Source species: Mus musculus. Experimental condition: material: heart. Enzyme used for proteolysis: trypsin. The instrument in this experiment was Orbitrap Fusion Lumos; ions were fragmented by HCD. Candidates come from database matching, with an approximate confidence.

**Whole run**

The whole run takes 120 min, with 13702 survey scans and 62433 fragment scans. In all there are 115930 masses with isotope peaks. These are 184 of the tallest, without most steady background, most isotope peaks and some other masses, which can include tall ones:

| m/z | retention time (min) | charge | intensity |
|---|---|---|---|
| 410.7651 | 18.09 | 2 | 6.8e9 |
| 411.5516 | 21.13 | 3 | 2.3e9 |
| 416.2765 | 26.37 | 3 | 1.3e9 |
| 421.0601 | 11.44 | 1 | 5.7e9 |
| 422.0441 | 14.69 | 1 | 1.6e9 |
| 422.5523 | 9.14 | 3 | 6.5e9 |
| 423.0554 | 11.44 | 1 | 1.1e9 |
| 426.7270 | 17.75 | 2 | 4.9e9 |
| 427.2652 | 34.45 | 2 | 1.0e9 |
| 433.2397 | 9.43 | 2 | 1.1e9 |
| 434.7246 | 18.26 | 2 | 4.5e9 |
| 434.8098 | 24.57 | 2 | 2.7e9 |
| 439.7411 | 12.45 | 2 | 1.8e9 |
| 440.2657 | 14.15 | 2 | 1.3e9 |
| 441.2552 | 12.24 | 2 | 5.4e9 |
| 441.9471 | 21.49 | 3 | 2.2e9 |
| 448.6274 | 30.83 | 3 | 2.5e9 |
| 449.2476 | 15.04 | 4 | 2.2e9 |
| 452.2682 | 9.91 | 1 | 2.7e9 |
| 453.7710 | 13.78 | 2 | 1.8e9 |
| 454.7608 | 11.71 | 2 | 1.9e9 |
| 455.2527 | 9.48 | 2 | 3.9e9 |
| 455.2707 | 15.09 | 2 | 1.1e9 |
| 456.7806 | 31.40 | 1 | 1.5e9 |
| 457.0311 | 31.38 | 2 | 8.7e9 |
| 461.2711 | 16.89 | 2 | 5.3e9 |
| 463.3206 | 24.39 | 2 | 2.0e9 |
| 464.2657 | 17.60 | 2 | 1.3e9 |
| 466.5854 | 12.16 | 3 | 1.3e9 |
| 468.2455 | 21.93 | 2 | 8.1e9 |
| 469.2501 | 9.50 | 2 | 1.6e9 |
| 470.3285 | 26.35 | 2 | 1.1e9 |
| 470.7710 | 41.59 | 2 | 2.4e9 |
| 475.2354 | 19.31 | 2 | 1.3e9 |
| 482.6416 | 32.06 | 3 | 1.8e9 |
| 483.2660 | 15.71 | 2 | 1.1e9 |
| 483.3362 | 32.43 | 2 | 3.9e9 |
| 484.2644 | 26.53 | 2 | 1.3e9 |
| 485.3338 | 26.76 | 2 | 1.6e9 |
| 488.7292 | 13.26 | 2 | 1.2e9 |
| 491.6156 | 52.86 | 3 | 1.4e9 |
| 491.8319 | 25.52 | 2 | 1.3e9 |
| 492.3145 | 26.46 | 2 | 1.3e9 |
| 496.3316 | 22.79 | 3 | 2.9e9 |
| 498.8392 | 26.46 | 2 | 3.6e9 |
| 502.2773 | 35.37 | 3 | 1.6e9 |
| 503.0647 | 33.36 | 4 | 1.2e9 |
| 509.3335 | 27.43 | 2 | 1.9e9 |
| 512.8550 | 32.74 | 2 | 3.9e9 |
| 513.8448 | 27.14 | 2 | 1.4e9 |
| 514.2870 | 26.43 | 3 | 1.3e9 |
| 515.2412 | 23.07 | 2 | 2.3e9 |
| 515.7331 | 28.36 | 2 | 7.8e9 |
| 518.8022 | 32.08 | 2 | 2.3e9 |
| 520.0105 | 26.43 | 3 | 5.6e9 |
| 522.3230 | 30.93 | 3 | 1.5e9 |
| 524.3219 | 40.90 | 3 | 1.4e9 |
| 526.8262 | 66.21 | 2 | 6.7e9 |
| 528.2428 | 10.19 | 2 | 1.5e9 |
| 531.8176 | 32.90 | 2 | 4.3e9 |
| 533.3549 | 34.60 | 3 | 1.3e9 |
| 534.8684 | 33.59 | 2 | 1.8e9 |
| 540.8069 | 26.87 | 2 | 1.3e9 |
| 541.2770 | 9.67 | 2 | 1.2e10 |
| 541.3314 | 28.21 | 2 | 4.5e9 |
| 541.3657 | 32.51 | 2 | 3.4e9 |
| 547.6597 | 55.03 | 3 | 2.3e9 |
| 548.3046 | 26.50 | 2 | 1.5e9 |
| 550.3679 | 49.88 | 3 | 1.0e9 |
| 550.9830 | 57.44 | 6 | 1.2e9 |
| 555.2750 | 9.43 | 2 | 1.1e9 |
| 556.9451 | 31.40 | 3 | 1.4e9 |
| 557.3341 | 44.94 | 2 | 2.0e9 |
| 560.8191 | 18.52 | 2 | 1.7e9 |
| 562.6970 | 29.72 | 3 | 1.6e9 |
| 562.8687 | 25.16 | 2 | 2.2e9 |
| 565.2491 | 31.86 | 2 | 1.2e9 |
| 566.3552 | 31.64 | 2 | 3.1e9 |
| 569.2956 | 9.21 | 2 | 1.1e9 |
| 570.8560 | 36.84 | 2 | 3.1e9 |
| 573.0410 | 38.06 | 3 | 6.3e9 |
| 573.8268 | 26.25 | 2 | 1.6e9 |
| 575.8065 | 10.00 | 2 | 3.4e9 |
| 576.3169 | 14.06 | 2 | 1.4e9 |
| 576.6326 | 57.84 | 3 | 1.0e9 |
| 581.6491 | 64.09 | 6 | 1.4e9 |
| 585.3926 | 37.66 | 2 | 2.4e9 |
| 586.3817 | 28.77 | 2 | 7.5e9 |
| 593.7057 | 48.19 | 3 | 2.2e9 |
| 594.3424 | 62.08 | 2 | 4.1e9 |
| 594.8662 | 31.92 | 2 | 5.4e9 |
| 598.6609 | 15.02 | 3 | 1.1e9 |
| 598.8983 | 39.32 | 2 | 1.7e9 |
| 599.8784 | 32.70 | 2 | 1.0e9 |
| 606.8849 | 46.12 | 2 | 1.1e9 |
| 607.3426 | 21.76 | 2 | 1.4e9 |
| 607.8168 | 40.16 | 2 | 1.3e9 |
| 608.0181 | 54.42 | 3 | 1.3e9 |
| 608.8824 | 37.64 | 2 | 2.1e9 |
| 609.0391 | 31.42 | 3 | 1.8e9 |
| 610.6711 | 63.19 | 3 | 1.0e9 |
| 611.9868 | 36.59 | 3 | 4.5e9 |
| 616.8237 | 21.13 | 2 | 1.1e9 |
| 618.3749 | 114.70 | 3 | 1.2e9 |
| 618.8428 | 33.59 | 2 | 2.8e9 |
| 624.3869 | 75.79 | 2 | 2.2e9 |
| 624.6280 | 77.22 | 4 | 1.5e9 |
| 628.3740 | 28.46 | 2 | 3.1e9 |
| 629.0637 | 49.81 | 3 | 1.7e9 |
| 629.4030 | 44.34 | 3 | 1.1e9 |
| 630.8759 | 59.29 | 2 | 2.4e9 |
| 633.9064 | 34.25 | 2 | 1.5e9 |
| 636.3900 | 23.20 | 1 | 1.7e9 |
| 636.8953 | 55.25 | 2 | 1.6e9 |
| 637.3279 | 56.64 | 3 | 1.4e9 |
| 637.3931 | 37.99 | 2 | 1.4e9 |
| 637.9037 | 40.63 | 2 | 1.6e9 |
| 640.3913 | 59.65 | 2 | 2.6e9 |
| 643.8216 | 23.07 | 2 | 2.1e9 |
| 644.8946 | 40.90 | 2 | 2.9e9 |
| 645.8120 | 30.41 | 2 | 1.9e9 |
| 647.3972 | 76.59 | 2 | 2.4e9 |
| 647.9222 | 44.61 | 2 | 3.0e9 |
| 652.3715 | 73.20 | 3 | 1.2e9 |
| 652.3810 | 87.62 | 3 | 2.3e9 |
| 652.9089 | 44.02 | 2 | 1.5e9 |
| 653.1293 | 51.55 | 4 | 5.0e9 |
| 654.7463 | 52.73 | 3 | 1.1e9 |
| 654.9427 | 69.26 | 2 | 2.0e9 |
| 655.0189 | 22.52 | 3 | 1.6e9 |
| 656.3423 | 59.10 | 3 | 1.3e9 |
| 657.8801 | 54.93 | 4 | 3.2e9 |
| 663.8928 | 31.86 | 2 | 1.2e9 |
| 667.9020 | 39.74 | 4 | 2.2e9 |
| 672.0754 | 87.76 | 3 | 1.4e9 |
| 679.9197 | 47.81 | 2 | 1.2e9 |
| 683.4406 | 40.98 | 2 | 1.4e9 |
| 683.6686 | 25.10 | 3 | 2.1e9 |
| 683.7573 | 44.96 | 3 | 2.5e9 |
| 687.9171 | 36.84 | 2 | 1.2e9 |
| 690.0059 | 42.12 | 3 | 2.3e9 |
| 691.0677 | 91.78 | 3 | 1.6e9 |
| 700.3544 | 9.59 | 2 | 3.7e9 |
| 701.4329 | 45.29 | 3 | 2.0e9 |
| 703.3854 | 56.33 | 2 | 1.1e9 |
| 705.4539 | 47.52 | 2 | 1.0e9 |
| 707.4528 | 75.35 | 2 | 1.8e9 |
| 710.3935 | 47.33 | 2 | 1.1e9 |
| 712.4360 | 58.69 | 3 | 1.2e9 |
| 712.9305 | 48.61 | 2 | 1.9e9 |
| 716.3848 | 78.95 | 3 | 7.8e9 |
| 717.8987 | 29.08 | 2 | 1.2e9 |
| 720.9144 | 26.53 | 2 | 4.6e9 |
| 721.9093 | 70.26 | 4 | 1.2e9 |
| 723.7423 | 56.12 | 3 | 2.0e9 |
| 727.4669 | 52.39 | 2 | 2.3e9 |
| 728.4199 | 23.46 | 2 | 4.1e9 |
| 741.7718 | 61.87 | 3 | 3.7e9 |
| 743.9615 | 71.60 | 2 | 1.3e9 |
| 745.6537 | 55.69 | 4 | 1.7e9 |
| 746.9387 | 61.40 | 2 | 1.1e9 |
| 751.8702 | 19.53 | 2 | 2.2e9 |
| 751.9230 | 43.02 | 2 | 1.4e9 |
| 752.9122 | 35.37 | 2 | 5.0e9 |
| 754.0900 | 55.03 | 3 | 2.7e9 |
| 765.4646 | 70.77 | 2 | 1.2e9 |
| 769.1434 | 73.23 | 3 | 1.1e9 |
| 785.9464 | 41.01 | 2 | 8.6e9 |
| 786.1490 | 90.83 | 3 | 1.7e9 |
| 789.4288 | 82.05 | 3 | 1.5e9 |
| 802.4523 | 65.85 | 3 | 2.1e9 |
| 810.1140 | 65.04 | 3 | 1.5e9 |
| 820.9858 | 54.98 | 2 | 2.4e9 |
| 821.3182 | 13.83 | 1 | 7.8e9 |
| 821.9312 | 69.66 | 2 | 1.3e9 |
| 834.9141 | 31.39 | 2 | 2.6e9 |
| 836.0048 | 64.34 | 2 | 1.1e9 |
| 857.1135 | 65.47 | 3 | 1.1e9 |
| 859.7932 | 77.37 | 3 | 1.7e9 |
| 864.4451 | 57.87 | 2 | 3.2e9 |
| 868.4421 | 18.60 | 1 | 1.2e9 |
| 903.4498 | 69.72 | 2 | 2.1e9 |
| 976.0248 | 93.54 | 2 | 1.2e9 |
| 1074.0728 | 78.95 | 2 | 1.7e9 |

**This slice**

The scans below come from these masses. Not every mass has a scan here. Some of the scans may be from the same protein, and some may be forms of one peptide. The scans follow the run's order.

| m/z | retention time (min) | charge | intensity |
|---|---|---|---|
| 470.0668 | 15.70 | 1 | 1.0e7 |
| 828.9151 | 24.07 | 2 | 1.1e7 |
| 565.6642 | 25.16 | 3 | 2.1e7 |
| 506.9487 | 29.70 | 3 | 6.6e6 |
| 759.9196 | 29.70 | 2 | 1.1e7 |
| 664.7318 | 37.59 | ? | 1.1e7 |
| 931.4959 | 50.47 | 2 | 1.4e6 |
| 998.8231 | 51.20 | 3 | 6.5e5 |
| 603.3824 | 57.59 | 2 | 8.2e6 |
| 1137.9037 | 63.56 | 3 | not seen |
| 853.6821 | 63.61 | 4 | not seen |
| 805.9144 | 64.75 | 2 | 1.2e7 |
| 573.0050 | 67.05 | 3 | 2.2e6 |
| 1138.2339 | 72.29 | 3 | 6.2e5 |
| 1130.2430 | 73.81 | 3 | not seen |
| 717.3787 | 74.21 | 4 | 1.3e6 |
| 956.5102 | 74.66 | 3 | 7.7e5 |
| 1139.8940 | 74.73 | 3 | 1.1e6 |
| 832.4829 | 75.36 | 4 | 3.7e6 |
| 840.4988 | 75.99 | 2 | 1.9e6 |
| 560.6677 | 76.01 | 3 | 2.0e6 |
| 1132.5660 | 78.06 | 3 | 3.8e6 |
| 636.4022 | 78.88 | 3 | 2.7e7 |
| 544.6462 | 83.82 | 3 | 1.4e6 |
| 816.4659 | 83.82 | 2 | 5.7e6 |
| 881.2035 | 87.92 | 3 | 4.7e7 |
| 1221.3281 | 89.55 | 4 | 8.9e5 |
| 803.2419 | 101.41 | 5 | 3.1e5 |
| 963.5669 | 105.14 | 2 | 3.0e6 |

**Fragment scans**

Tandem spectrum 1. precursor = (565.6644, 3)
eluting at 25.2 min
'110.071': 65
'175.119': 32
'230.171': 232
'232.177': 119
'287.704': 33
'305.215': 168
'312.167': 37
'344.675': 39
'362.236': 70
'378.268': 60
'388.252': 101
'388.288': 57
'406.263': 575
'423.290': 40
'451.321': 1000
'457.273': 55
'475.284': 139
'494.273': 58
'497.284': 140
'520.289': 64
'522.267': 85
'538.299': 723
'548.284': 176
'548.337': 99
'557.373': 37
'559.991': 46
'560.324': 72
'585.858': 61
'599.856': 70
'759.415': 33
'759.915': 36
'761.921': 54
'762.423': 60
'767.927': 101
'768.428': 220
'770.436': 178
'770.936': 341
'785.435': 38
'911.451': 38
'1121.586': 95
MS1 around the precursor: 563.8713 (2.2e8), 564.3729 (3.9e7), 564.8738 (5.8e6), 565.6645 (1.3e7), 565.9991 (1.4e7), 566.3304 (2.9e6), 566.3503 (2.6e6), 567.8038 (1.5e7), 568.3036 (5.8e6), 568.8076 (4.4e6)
What each peak is:
- imm H, 110.071
- y(1), 175.119
- b(2)++, 287.704
- cleaved tag, 305.215
- y(3)-NH3, 312.167
- y(5), 497.284
- b(2)-NH3, 557.373
- precursor-NH3+++, 559.991
- precursor-NH3+++ isotope, 560.324
- b(7)++, 599.856
- y(8), 911.451
- y(10), 1121.586
Top candidate: [TMTpro]-LRPLYNHPAGPR [90%]
Protein: Mitochondrial pyruvate carrier 2 (Mpc2, Q9D023)

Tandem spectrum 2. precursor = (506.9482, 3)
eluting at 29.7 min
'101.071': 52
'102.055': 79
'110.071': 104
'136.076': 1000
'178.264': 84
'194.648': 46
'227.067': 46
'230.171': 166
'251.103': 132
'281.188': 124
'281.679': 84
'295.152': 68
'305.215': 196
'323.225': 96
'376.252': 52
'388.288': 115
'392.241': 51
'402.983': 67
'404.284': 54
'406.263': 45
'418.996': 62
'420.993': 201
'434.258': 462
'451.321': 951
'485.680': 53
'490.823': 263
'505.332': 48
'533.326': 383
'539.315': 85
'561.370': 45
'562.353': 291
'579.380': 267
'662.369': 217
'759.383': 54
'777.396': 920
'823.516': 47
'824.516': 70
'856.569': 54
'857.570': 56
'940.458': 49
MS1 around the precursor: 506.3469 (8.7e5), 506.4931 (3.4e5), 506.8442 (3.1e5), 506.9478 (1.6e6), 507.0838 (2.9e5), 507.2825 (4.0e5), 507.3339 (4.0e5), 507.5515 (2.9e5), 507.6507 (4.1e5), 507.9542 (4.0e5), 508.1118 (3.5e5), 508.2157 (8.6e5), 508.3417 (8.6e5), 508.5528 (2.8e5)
What each peak is:
- imm Q, 101.071
- imm E, 102.055
- imm Y, 136.076
- y(2)-NH3++, 281.679
- cleaved tag, 305.215
- a(1), 406.263
- b(1), 434.258
- y(1), 451.321
- a(2), 505.332
- b(2), 533.326
- y(2)-H2O, 561.370
- y(2)-NH3, 562.353
- y(2), 579.380
- b(3), 662.369
- b(4)-H2O, 759.383
- b(4), 777.396
- b(5), 940.458
Top candidate: [TMTpro]-EVEDYQK[TMTpro] [99%]
Protein: Small ribosomal subunit protein mS35 (Mrps35, Q8BJZ4)

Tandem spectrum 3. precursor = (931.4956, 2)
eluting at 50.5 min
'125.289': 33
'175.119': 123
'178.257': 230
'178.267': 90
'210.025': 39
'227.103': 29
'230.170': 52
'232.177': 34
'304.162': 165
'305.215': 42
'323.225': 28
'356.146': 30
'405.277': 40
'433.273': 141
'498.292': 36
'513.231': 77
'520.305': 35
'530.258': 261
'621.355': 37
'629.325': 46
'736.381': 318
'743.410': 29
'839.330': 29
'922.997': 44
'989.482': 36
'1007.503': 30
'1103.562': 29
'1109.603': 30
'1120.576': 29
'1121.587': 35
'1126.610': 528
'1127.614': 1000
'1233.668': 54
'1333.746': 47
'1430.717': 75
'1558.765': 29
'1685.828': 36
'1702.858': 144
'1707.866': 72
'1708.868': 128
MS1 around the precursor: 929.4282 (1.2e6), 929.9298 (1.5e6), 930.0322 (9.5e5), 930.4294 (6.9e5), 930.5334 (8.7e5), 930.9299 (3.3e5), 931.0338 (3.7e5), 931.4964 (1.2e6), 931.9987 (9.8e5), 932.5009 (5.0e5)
What each peak is:
- y(1), 175.119
- internal PE, 227.103
- y(2), 304.162
- cleaved tag, 305.215
- internal PEE, 356.146
- a(1), 405.277
- b(1), 433.273
- internal PSSIL, 498.292
- y(4)-NH3, 513.231
- b(2), 520.305
- y(4), 530.258
- b(3), 621.355
- y(5), 629.325
- b(4), 736.381
- b(7)-H2O, 989.482
- b(7), 1007.503
- b(8)-NH3, 1103.562
- b(8), 1120.576
- b(8) isotope, 1121.587
- y(10), 1126.610
- b(9), 1233.668
Top candidate: [TMTpro]-QSTDPSSILVPEER [99%]
Protein: Transforming, acidic coiled-coil containing protein 2 (Tacc2, E9Q8T1)

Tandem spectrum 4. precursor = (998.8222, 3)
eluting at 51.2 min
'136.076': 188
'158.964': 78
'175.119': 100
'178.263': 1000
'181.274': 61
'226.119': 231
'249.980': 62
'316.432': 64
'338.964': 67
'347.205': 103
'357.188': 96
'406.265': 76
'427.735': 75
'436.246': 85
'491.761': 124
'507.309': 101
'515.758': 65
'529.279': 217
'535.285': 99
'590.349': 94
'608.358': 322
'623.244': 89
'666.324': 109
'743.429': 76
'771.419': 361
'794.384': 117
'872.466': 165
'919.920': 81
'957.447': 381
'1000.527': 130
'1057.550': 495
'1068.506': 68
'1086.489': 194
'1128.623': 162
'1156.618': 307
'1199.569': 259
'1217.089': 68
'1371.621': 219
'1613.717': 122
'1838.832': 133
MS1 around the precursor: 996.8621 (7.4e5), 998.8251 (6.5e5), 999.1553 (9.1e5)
What each peak is:
- imm Y, 136.076
- y(1), 175.119
- internal PQ, 226.119
- y(3), 347.205
- b(1), 406.265
- b(2), 507.309
- y(5), 535.285
- b(3)-H2O, 590.349
- b(3), 608.358
- y(6), 666.324
- a(4), 743.429
- b(4), 771.419
- y(7), 794.384
- b(5), 872.466
- y(16)++, 919.920
- y(8), 957.447
- b(6), 1000.527
- b(7), 1057.550
- y(9), 1086.489
- a(8), 1128.623
- b(8), 1156.618
- y(10), 1199.569
- y(12), 1371.621
- y(14), 1613.717
- y(16), 1838.832
Top candidate: [TMTpro]-TTTYTQGVPQNQGDLEYQMSTTAR [99%]
Protein: Junction plakoglobin (Jup, Q02257)

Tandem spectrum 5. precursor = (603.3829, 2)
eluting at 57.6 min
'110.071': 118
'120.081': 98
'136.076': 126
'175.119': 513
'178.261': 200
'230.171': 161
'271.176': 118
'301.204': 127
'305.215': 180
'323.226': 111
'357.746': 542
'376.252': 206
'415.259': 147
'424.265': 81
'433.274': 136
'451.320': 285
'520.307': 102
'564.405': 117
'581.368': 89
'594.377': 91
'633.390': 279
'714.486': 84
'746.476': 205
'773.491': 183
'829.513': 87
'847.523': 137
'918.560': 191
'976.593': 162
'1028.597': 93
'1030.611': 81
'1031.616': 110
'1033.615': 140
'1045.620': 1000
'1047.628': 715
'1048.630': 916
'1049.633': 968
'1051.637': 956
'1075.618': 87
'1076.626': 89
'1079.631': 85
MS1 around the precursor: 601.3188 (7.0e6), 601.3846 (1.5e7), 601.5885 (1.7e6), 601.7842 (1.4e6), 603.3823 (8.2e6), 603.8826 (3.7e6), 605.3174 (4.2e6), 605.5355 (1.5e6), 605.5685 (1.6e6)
What each peak is:
- y(1), 175.119
- y(2)-NH3, 271.176
- cleaved tag, 305.215
- internal SLLT, 415.259
- b(1), 433.274
- b(2), 520.307
- precursor-H2O++, 594.377
- b(3), 633.390
- b(4), 746.476
- y(7), 773.491
- b(5)-H2O, 829.513
- b(5), 847.523
- b(6), 918.560
Top candidate: [TMTpro]-QSLLTAIR [99%]
Protein: Cordon-bleu protein-like 1 (Cobll1, Q3UMF0)

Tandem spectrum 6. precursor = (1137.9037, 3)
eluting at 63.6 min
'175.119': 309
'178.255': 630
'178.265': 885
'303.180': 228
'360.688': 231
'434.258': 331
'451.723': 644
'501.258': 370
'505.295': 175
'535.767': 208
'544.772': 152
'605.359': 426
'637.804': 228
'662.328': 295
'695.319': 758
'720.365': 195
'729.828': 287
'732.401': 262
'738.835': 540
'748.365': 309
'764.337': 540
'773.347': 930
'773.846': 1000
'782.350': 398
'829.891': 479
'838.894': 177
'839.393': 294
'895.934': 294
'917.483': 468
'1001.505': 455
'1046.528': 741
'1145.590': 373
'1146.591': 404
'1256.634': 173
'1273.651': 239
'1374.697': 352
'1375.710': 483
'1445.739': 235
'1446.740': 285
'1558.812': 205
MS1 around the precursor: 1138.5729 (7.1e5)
What each peak is:
- y(1), 175.119
- y(2), 303.180
- b(1), 434.258
- b(2), 505.295
- y(6), 732.401
- b(4)-CH4SO, 748.365
- y(8), 917.483
- b(7)-CH4SO, 1001.505
- y(9), 1046.528
- y(10), 1145.590
- y(10) isotope, 1146.591
- y(11)-NH3, 1256.634
- y(11), 1273.651
- y(12), 1374.697
- y(12) isotope, 1375.710
- y(13), 1445.739
- y(13) isotope, 1446.740
- y(14), 1558.812
Top candidate: [TMTpro]-EAM[Oxidation]C[Carbamidomethyl]PGVSGEDSSLLLATQVEGQTTNLQR [90%]
Protein: Junction plakoglobin (Jup, Q02257)

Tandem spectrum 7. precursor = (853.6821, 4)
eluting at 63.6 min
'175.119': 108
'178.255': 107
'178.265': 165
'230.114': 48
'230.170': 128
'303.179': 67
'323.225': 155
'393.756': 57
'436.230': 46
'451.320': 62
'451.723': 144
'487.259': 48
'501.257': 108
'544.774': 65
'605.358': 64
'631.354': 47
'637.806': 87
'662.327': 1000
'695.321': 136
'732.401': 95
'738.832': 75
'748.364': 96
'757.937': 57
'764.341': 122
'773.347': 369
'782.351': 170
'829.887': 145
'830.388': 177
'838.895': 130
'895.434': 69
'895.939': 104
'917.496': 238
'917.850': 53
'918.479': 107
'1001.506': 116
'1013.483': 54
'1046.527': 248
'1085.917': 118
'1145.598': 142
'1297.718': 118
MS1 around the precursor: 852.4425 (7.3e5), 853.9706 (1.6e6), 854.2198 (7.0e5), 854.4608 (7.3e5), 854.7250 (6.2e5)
Same neutral mass as scan 6, in a different charge state and at about the same time. Shared peaks include scan 6's y(1), y(2), y(6), y(8), y(9) and y(10).
What each peak is:
- y(1), 175.119
- y(2), 303.179
- y(5), 631.354
- y(6), 732.401
- b(4)-CH4SO, 748.364
- y(8), 917.496
- b(7)-CH4SO, 1001.506
- y(9), 1046.527
- y(10), 1145.598
Top candidate: [TMTpro]-EAM[Oxidation]C[Carbamidomethyl]PGVSGEDSSLLLATQVEGQTTNLQR [90%]
Protein: Junction plakoglobin (Jup, Q02257)

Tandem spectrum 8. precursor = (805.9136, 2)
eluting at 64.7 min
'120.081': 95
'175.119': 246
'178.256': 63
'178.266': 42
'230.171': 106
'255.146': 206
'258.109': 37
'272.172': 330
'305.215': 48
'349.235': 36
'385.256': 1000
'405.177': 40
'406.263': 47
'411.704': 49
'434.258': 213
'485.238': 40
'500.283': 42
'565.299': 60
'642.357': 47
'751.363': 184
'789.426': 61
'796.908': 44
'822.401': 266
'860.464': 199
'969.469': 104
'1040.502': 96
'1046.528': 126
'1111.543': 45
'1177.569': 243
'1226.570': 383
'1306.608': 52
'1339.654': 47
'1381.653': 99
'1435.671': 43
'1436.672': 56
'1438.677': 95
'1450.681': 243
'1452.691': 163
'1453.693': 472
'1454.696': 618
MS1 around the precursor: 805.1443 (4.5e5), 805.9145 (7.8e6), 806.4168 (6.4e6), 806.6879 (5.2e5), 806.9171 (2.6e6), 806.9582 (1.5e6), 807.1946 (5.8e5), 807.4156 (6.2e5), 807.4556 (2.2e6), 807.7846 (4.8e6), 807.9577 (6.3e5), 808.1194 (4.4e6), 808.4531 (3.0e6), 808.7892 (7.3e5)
What each peak is:
- imm F, 120.081
- y(1), 175.119
- y(2)-NH3, 255.146
- internal GEA, 258.109
- y(2), 272.172
- cleaved tag, 305.215
- y(3), 385.256
- internal GEAF, 405.177
- a(1), 406.263
- b(1), 434.258
- y(4), 500.283
- b(2), 565.299
- y(6), 642.357
- b(4), 751.363
- y(7), 789.426
- precursor-H2O++, 796.908
- b(5), 822.401
- y(8), 860.464
- b(6), 969.469
- b(7), 1040.502
- y(10), 1046.528
- b(8), 1111.543
- y(11), 1177.569
- b(9), 1226.570
- b(10), 1339.654
Top candidate: [TMTpro]-EMGEAFAADIPR [99%]
Protein: AP-2 complex subunit alpha-1 (Ap2a1, P17426)

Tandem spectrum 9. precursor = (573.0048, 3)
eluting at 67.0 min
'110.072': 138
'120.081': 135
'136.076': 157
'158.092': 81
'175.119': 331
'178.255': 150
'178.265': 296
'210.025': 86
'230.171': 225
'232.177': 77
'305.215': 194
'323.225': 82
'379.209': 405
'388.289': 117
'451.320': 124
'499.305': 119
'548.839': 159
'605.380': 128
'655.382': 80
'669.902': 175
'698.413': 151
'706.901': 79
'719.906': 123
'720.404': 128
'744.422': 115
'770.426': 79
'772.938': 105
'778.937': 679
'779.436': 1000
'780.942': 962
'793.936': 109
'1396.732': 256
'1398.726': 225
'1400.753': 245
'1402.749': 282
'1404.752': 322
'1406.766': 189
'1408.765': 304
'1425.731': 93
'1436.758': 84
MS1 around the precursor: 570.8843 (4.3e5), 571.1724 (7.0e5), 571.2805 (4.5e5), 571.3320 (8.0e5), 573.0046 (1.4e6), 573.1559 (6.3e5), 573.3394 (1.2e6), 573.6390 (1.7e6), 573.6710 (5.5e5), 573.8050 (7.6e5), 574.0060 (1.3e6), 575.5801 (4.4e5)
What each peak is:
- imm F, 120.081
- y(1)-NH3, 158.092
- y(1), 175.119
- cleaved tag, 305.215
- y(3), 379.209
- b(3)++, 499.305
- b(4)++, 548.839
- b(5)++, 605.380
- b(6)++, 669.902
- b(7)++, 698.413
- y(6), 720.404
Top candidate: [TMTpro]-MK[TMTpro]EVLEGFR [99%]
Protein: Transforming, acidic coiled-coil containing protein 2 (Tacc2, E9Q8T1)

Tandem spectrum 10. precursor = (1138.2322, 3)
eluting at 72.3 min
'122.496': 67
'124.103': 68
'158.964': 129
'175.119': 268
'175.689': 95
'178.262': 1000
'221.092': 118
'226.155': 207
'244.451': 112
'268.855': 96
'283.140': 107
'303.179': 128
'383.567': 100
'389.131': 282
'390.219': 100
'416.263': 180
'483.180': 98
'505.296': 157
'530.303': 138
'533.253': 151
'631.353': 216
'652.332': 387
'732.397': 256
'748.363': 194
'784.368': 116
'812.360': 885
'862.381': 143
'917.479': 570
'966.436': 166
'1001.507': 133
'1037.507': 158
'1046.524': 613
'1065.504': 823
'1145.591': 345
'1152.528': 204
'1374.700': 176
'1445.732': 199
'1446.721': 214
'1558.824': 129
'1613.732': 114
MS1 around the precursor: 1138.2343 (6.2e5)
What each peak is:
- y(1), 175.119
- y(2), 303.179
- internal SGED, 389.131
- y(3), 416.263
- b(2), 505.296
- y(4), 530.303
- y(5), 631.353
- b(3), 652.332
- y(6), 732.397
- b(4)-CH4SO, 748.363
- a(4), 784.368
- b(4), 812.360
- y(8), 917.479
- b(6), 966.436
- b(7)-CH4SO, 1001.507
- a(7), 1037.507
- y(9), 1046.524
- b(7), 1065.504
- y(10), 1145.591
- b(8), 1152.528
- y(12), 1374.700
- y(13), 1445.732
- y(14), 1558.824
Top candidate: [TMTpro]-EAM[Oxidation]C[Carbamidomethyl]PGVSGEDSSLLLATQVEGQTTNLQR isolated at M+1 [99%]
Protein: Junction plakoglobin (Jup, Q02257)

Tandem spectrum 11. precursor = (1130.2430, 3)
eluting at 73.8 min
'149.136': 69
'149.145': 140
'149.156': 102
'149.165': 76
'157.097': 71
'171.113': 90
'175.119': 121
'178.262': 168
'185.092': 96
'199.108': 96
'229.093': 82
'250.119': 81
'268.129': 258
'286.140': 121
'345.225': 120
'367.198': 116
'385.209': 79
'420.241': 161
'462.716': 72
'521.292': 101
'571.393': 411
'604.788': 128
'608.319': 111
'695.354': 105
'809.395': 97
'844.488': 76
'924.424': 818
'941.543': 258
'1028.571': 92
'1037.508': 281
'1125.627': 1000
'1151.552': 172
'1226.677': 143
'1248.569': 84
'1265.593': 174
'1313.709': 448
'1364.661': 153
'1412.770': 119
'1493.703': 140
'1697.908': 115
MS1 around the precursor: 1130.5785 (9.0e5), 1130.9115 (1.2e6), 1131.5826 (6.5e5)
What each peak is:
- internal GV, 157.097
- internal LG, 171.113
- y(1), 175.119
- internal PS, 185.092
- internal PT, 199.108
- internal NGG, 229.093
- internal GVE-H2O, 268.129
- internal GVE, 286.140
- y(3), 345.225
- internal PSTV, 385.209
- b(1), 420.241
- b(2), 521.292
- y(5), 571.393
- b(3), 608.319
- b(4), 695.354
- b(5), 809.395
- y(8), 844.488
- b(6), 924.424
- y(9), 941.543
- y(10), 1028.571
- b(7), 1037.508
- y(11), 1125.627
- b(8), 1151.552
- y(12), 1226.677
- b(10)-NH3, 1248.569
- b(10), 1265.593
- y(13), 1313.709
- b(11), 1364.661
- y(14), 1412.770
- b(12), 1493.703
- y(17), 1697.908
Top candidate: [TMTpro]-DTSSNDINGGVEPTPSTVSTPSPSADLLGLR [99%]
Protein: AP-2 complex subunit alpha-1 (Ap2a1, P17426)

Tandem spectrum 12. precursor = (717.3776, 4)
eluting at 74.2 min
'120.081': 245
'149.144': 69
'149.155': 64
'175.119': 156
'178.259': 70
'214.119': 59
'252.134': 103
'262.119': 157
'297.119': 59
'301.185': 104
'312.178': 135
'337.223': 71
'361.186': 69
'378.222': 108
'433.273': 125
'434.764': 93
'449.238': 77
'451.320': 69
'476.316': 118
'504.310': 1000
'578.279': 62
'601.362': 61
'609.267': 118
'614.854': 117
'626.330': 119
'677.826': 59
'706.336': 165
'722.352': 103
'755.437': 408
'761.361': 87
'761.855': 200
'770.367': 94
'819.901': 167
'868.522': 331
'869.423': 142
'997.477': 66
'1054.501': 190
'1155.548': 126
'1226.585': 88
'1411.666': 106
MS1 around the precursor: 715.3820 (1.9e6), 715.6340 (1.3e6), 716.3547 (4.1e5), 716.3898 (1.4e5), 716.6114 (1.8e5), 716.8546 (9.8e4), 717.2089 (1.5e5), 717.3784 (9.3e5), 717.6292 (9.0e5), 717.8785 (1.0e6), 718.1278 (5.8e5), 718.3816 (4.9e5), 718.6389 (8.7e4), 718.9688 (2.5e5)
What each peak is:
- imm F, 120.081
- y(1), 175.119
- internal NV, 214.119
- internal PPG, 252.134
- internal FN, 262.119
- y(2), 312.178
- internal FNV, 361.186
- b(2), 433.273
- y(3), 449.238
- a(3), 476.316
- b(3), 504.310
- y(9)++, 578.279
- b(4), 601.362
- y(4), 609.267
- internal PPGLFN, 626.330
- y(12)++, 677.826
- y(13)++, 706.336
- y(5), 722.352
- b(6), 755.437
- y(14)-H2O++, 761.361
- y(14)-NH3++, 761.855
- y(14)++, 770.367
- y(15)++, 819.901
- b(7), 868.522
- y(6), 869.423
- y(7), 997.477
- y(8), 1054.501
- y(9), 1155.548
- y(10), 1226.585
- y(13), 1411.666
Top candidate: [TMTpro]-AGAPPGLFNVVQGGAATGQFLC[Carbamidomethyl]HHR [99%]
Protein: 4-trimethylaminobutyraldehyde dehydrogenase (Aldh9a1, Q9JLJ2)

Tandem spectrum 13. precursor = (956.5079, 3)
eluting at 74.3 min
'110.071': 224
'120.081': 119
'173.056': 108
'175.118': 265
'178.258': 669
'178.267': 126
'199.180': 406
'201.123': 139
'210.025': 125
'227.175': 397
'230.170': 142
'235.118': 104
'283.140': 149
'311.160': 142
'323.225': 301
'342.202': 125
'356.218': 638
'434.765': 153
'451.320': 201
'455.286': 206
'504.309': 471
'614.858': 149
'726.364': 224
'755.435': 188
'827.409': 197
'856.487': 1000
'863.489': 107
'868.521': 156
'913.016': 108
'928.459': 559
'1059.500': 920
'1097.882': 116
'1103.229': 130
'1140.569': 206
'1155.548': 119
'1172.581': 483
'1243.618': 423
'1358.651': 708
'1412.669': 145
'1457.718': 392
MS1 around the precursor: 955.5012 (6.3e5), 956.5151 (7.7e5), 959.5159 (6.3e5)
What each peak is:
- imm H, 110.071
- imm F, 120.081
- y(1), 175.118
- b(3), 504.309
- b(6), 755.435
- b(7), 868.521
- y(9), 1155.548
Top candidate: [TMTpro]-AGAPPGLFNVVQGGAATGQFLC[Carbamidomethyl]HHR isolated at M+1 [60%]; alternatively other [40%]
Protein: 4-trimethylaminobutyraldehyde dehydrogenase (Aldh9a1, Q9JLJ2), if the peptide is right

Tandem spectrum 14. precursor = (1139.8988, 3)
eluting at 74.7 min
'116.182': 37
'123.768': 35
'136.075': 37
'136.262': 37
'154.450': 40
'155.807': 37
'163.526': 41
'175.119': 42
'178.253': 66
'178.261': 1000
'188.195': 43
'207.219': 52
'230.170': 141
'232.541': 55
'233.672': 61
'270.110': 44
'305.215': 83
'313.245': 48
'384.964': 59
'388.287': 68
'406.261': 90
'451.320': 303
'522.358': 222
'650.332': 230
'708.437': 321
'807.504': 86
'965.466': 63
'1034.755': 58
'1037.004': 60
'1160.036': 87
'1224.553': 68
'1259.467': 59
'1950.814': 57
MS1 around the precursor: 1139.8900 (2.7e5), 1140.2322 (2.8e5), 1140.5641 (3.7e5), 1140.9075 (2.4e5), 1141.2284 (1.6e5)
What each peak is:
- imm Y, 136.075
- cleaved tag, 305.215
- b(1), 406.261
- y(1), 451.320
- y(2), 522.358
- b(3), 650.332
- y(3), 708.437
- y(4), 807.504
- b(12)++, 1037.004
- b(14)++, 1160.036
- b(15)++, 1224.553
Top candidate: [TMTpro]-TEDWENSK[TMTpro]TEEDMDEYVWAK[TMTpro] [99%]
Protein: Small ribosomal subunit protein mS35 (Mrps35, Q8BJZ4)

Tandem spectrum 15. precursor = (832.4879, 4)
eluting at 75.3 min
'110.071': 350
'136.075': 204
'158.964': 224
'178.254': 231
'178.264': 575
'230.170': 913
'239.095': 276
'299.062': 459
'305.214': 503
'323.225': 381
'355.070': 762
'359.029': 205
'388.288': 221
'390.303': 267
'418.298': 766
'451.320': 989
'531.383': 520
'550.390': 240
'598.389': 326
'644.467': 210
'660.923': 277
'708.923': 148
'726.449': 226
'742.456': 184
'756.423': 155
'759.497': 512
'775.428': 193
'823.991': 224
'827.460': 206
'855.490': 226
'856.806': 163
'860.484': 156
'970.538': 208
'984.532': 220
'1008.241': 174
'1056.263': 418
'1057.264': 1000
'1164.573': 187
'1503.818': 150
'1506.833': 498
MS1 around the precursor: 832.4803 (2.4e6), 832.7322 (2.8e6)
What each peak is:
- imm Y, 136.075
- cleaved tag, 305.214
- a(1), 390.303
- b(1), 418.298
- y(1), 451.320
- b(2), 531.383
- y(2), 598.389
- b(3), 644.467
- b(6)++, 660.923
- y(6)++, 708.923
- y(3), 726.449
- b(7)++, 742.456
- b(4), 759.497
- b(8)++, 823.991
- y(4), 855.490
- y(12)+++, 856.806
- internal YYTK[TMTpro], 860.484
- y(15)+++, 970.538
- y(5), 984.532
Top candidate: [TMTpro]-IIIDK[TMTpro]EYYYTK[TMTpro]EEQFK[TMTpro] [90%]
Protein: COP9 signalosome complex subunit 6 (Cops6, O88545)

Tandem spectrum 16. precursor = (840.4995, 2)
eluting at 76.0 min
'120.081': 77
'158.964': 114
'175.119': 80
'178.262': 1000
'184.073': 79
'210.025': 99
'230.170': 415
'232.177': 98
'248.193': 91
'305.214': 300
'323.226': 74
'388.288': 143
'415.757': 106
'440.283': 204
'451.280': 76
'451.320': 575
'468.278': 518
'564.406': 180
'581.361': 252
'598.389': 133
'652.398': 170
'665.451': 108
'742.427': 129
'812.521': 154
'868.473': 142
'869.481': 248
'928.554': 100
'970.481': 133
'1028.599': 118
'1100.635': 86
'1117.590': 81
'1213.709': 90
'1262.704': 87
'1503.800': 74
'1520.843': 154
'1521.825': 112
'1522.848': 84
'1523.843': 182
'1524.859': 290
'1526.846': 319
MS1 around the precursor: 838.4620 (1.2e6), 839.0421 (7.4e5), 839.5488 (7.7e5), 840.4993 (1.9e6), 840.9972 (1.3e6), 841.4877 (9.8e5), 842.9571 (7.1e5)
What each peak is:
- imm F, 120.081
- cleaved tag, 305.214
- a(1), 440.283
- y(1), 451.320
- b(1), 468.278
- y(2), 564.406
- b(2), 581.361
- b(3), 652.398
- y(3), 665.451
- y(4), 812.521
- b(5), 868.473
- y(6), 1028.599
Top candidate: [TMTpro]-YIATDFTLK[TMTpro] [99%]
Protein: Nardilysin (Nrdc, Q8BHG1)

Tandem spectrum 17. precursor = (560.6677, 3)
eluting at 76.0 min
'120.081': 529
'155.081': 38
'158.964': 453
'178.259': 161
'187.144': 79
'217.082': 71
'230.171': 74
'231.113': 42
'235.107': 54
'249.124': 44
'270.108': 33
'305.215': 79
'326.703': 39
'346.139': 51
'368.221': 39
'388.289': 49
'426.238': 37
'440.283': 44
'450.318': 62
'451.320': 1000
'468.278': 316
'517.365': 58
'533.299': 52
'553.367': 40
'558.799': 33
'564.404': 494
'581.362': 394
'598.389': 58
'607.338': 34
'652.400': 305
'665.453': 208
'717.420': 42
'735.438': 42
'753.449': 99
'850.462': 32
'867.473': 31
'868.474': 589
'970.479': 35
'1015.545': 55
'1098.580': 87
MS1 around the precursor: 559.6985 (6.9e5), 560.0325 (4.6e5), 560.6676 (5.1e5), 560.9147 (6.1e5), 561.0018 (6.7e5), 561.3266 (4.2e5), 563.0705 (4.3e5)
The same neutral mass as scan 16, in a different charge state and at about the same time. Shared peaks include that scan's b(1), b(2), b(3), b(5), y(1), y(2) and y(3).
What each peak is:
- imm F, 120.081
- internal TD, 217.082
- internal FT-H2O, 231.113
- internal FT, 249.124
- cleaved tag, 305.215
- a(1), 440.283
- y(1), 451.320
- b(1), 468.278
- a(2), 553.367
- y(2), 564.404
- b(2), 581.362
- b(3), 652.400
- y(3), 665.453
- b(4)-H2O, 735.438
- b(4), 753.449
- b(5)-H2O, 850.462
- b(5), 868.474
- b(6), 1015.545
- b(7)-H2O, 1098.580
Top candidate: [TMTpro]-YIATDFTLK[TMTpro] [99%]
Protein: Nardilysin (Nrdc, Q8BHG1)

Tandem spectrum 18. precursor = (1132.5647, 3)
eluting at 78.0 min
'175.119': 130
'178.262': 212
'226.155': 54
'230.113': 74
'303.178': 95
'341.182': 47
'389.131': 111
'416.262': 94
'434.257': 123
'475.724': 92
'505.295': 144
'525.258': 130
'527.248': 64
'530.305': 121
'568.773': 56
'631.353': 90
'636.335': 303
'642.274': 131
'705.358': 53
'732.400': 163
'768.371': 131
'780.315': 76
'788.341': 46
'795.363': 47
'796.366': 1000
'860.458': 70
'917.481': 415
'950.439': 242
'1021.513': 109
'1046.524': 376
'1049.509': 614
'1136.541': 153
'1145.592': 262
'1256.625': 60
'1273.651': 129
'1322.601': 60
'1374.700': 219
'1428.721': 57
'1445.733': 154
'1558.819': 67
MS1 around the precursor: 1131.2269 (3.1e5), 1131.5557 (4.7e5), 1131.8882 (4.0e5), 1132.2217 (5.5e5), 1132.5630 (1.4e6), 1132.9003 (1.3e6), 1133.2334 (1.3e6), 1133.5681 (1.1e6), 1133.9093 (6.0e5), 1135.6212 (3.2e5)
Relative to scan 6, the neutral mass is about 16.02 Da lighter. Shared peaks include that scan's y(6), y(8), y(9), y(10), y(11), y(12), y(13) and y(14).
What each peak is:
- y(1), 175.119
- internal TQ, 230.113
- y(2), 303.178
- internal PGVS, 341.182
- internal MC[Carbamidomethyl]P, 389.131
- y(3), 416.262
- b(1), 434.257
- b(2), 505.295
- internal PGVSGE, 527.248
- y(4), 530.305
- y(5), 631.353
- b(3), 636.335
- y(6), 732.400
- a(4), 768.371
- b(4), 796.366
- y(7), 860.458
- y(8), 917.481
- b(6), 950.439
- a(7), 1021.513
- y(9), 1046.524
- b(7), 1049.509
- b(8), 1136.541
- y(10), 1145.592
- y(11)-NH3, 1256.625
- y(11), 1273.651
- b(10), 1322.601
- y(12), 1374.700
- y(13)-NH3, 1428.721
- y(13), 1445.733
- y(14), 1558.819
Top candidate: [TMTpro]-EAMC[Carbamidomethyl]PGVSGEDSSLLLATQVEGQTTNLQR [99%]
Protein: Junction plakoglobin (Jup, Q02257)

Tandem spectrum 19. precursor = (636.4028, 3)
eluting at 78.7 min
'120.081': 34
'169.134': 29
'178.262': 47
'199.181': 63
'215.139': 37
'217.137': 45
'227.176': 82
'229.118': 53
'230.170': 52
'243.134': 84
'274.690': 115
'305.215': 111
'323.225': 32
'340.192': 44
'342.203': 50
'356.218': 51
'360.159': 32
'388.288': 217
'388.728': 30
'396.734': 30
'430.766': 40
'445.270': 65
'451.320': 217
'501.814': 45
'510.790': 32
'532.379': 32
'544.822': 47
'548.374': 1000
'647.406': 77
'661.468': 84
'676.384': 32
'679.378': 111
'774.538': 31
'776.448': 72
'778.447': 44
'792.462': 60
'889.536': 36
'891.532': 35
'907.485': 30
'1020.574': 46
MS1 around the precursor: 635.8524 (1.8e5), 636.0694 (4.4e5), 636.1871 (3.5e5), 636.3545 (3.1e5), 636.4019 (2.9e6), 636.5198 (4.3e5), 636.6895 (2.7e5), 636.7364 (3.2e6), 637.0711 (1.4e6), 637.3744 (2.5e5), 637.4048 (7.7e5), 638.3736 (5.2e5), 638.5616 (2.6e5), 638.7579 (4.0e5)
What each peak is:
- internal LL-CO, 199.181
- internal EL-CO, 215.139
- a(2), 217.137
- internal LL, 227.176
- internal VE, 229.118
- internal EL, 243.134
- y(2)++, 274.690
- cleaved tag, 305.215
- internal VEL, 342.203
- internal ELL, 356.218
- b(3), 360.159
- b(4)++, 396.734
- y(1), 451.320
- b(6)++, 510.790
- internal K[TMTpro]V, 532.379
- y(2), 548.374
- internal DK[TMTpro]V, 647.406
- internal MDK[TMTpro], 679.378
- y(4), 774.538
- internal DK[TMTpro]VE, 776.448
- internal MDK[TMTpro]V, 778.447
- b(4), 792.462
- b(5), 891.532
- b(6), 1020.574
Top candidate: LMDK[TMTpro]VELLLPK[TMTpro] [98%]
Protein: Mitochondrial pyruvate carrier 2 (Mpc2, Q9D023)

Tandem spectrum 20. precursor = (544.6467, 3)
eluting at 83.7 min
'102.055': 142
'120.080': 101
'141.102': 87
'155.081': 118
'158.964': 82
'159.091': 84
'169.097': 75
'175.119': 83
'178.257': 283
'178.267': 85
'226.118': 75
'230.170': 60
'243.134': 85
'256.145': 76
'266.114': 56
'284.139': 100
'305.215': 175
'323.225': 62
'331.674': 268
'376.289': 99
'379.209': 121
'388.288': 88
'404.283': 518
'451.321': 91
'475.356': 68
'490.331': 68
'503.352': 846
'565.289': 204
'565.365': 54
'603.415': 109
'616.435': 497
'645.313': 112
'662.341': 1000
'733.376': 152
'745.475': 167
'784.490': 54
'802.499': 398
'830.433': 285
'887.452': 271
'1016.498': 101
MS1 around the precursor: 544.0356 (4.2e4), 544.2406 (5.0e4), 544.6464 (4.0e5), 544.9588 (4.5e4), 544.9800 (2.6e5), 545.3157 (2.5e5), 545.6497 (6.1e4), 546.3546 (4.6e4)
What each peak is:
- imm E, 102.055
- imm F, 120.080
- internal PA-CO, 141.102
- internal GP, 155.081
- imm W, 159.091
- internal PA, 169.097
- y(1), 175.119
- internal GPA, 226.118
- internal LE, 243.134
- internal PW-CO, 256.145
- internal PW, 284.139
- cleaved tag, 305.215
- y(5)++, 331.674
- a(1), 376.289
- y(3), 379.209
- b(1), 404.283
- a(2), 475.356
- b(2), 503.352
- y(4), 565.289
- b(3), 616.435
- y(5)-NH3, 645.313
- y(5), 662.341
- y(6), 733.376
- b(4), 745.475
- b(5)-H2O, 784.490
- b(5), 802.499
- y(7), 830.433
- y(8), 887.452
- y(9), 1016.498
Top candidate: [TMTpro]-VVLEGPAPWGFR [99%]
Protein: PDZ and LIM domain protein 7 (Pdlim7, Q3TJD7)

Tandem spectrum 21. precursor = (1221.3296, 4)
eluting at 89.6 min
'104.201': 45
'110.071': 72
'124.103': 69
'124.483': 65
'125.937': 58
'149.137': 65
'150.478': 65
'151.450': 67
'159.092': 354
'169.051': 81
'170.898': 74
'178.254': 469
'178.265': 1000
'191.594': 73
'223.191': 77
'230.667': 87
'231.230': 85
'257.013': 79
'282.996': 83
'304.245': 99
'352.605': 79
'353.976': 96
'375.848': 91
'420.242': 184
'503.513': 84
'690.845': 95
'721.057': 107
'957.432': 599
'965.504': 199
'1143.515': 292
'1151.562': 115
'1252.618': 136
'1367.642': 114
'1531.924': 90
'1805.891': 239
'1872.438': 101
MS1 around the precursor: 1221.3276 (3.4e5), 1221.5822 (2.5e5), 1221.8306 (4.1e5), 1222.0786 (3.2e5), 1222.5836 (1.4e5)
What each peak is:
- imm H, 110.071
- imm W, 159.092
- b(1), 420.242
- b(5), 957.432
- y(9), 965.504
- b(6), 1143.515
- y(11), 1151.562
- y(12), 1252.618
- y(13), 1367.642
- y(17), 1805.891
Top candidate: [TMTpro]-DFC[Carbamidomethyl]TEWPAALDSDEK[TMTpro]C[Carbamidomethyl]EEHFPVEIDTADYVSSGPSIR isolated at M+1 [60%]; alternatively other [40%]
Protein: Small ribosomal subunit protein mS35 (Mrps35, Q8BJZ4), if the peptide is right

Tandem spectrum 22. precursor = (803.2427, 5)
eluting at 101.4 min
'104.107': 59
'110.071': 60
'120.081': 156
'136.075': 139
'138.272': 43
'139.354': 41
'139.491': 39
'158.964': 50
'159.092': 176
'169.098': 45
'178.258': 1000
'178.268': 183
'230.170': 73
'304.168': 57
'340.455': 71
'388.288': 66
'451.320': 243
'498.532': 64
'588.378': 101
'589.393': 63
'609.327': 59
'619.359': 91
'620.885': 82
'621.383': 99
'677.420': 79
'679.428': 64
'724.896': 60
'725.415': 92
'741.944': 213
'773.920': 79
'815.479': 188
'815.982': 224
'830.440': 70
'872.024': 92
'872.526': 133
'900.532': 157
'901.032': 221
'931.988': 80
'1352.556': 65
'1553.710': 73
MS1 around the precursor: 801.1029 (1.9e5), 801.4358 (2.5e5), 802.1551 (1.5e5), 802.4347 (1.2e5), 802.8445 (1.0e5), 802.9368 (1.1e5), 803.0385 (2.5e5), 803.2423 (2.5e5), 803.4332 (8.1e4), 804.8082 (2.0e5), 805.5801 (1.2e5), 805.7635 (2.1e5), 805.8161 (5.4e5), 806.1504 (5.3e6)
What each peak is:
- imm H, 110.071
- imm F, 120.081
- imm Y, 136.075
- imm W, 159.092
- y(1), 451.320
- y(2), 588.378
- b(5)++, 620.885
- b(5)++ isotope, 621.383
- b(6)++, 677.420
- y(10)++, 724.896
- b(7)++, 741.944
- b(8)++, 815.479
- b(8)++ isotope, 815.982
- y(13)++, 830.440
- b(9)++, 872.024
- b(9)++ isotope, 872.526
- b(10)++, 900.532
- b(10)++ isotope, 901.032
Top candidate: [TMTpro]-QVFK[TMTpro]ELEFLGWYTTGGPPDPSDIHVHK[TMTpro] isolated at M+2 [90%]
Protein: COP9 signalosome complex subunit 6 (Cops6, O88545)

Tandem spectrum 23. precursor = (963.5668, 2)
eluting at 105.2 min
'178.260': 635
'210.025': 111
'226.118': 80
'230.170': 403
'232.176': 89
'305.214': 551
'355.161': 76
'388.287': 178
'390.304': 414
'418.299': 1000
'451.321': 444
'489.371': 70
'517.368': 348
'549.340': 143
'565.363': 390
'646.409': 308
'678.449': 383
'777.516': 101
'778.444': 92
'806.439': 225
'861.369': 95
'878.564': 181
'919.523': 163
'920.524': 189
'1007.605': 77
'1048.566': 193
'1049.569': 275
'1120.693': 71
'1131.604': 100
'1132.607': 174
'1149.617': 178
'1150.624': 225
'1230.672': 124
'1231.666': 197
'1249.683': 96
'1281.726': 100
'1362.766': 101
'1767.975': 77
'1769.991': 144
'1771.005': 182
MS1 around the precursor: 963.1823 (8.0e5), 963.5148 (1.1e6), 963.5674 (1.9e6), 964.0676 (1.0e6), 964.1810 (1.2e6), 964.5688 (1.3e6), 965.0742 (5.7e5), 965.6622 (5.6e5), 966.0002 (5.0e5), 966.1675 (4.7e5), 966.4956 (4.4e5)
What each peak is:
- cleaved tag, 305.214
- a(1), 390.304
- b(1), 418.299
- y(1), 451.321
- a(2), 489.371
- b(2), 517.368
- y(2), 565.363
- b(3), 646.409
- y(3), 678.449
- y(4), 777.516
- a(4), 778.444
- b(4), 806.439
- y(5), 878.564
- b(5), 919.523
- b(5) isotope, 920.524
- y(6), 1007.605
- b(6), 1048.566
- y(7), 1120.693
- b(7)-H2O, 1131.604
- b(7), 1149.617
- b(7) isotope, 1150.624
- b(8)-H2O, 1230.672
Top candidate: [TMTpro]-LVEC[Carbamidomethyl]LETVLNK[TMTpro] [99%]
Protein: AP-2 complex subunit alpha-1 (Ap2a1, P17426)

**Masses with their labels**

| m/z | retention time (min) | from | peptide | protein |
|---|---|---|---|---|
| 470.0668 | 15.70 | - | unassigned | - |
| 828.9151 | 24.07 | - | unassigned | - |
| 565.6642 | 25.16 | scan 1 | [TMTpro]-LRPLYNHPAGPR | Mpc2 |
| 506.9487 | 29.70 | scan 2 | [TMTpro]-EVEDYQK[TMTpro] | Mrps35 |
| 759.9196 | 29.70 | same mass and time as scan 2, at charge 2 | [TMTpro]-EVEDYQK[TMTpro] | Mrps35 |
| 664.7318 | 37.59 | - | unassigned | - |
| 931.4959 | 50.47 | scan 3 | [TMTpro]-QSTDPSSILVPEER | Tacc2 |
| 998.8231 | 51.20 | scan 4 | [TMTpro]-TTTYTQGVPQNQGDLEYQMSTTAR | Jup |
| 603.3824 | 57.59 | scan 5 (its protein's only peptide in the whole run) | [TMTpro]-QSLLTAIR | Cobll1 (rests on one peptide) |
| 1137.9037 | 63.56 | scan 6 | [TMTpro]-EAM[Oxidation]C[Carbamidomethyl]PGVSGEDSSLLLATQVEGQTTNLQR | Jup |
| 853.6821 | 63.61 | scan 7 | [TMTpro]-EAM[Oxidation]C[Carbamidomethyl]PGVSGEDSSLLLATQVEGQTTNLQR | Jup |
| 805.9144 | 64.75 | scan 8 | [TMTpro]-EMGEAFAADIPR | Ap2a1 |
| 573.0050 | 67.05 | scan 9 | [TMTpro]-MK[TMTpro]EVLEGFR | Tacc2 |
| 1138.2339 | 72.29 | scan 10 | [TMTpro]-EAM[Oxidation]C[Carbamidomethyl]PGVSGEDSSLLLATQVEGQTTNLQR isolated at M+1 | Jup |
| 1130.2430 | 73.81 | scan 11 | [TMTpro]-DTSSNDINGGVEPTPSTVSTPSPSADLLGLR | Ap2a1 |
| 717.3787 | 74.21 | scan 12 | [TMTpro]-AGAPPGLFNVVQGGAATGQFLC[Carbamidomethyl]HHR | Aldh9a1 |
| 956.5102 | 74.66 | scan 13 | [TMTpro]-AGAPPGLFNVVQGGAATGQFLC[Carbamidomethyl]HHR isolated at M+1 (uncertain) | Aldh9a1, if the peptide is right |
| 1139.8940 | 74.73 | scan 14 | [TMTpro]-TEDWENSK[TMTpro]TEEDMDEYVWAK[TMTpro] | Mrps35 |
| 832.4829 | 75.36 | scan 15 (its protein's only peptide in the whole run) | [TMTpro]-IIIDK[TMTpro]EYYYTK[TMTpro]EEQFK[TMTpro] | Cops6 (rests on one peptide) |
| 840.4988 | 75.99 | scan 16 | [TMTpro]-YIATDFTLK[TMTpro] | Nrdc |
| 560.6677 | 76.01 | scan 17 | [TMTpro]-YIATDFTLK[TMTpro] | Nrdc |
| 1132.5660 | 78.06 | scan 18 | [TMTpro]-EAMC[Carbamidomethyl]PGVSGEDSSLLLATQVEGQTTNLQR | Jup |
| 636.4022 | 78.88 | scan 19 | LMDK[TMTpro]VELLLPK[TMTpro] | Mpc2 |
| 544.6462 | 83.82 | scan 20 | [TMTpro]-VVLEGPAPWGFR | Pdlim7 |
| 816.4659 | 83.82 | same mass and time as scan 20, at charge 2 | [TMTpro]-VVLEGPAPWGFR | Pdlim7 |
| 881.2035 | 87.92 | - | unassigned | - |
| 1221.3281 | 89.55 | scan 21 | [TMTpro]-DFC[Carbamidomethyl]TEWPAALDSDEK[TMTpro]C[Carbamidomethyl]EEHFPVEIDTADYVSSGPSIR isolated at M+1 (uncertain) | Mrps35, if the peptide is right |
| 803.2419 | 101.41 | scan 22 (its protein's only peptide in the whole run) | [TMTpro]-QVFK[TMTpro]ELEFLGWYTTGGPPDPSDIHVHK[TMTpro] isolated at M+2 | Cops6 (rests on one peptide) |
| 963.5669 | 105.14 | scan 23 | [TMTpro]-LVEC[Carbamidomethyl]LETVLNK[TMTpro] | Ap2a1 |

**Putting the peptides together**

- Scans 1 and 19: 2 peptides of Mitochondrial pyruvate carrier 2 (Mpc2, Q9D023). These scans cover residues 16-26 and 28-39 of its 127 residues.
- Scans 2 and 14: 2 peptides of Small ribosomal subunit protein mS35 (Mrps35, Q8BJZ4). These scans cover residues 233-252 and 285-291 of its 320 residues. Scan 21 may belong here too.
- Scans 3 and 9: 2 peptides of Transforming, acidic coiled-coil containing protein 2 (Tacc2, E9Q8T1). These scans cover residues 828-841 and 2773-2781 of its 2879 residues.
- Scans 4, 6, 7, 10 and 18: 2 peptides of Junction plakoglobin (Jup, Q02257). These scans cover residues 58-81 and 87-115 of its 745 residues.
- Scans 8, 11 and 23: 3 peptides of AP-2 complex subunit alpha-1 (Ap2a1, P17426). These scans cover residues 142-153, 280-290 and 634-664 of its 977 residues.
- Scans 15 and 22: 2 peptides of COP9 signalosome complex subunit 6 (Cops6, O88545). These scans cover residues 95-137 of its 324 residues.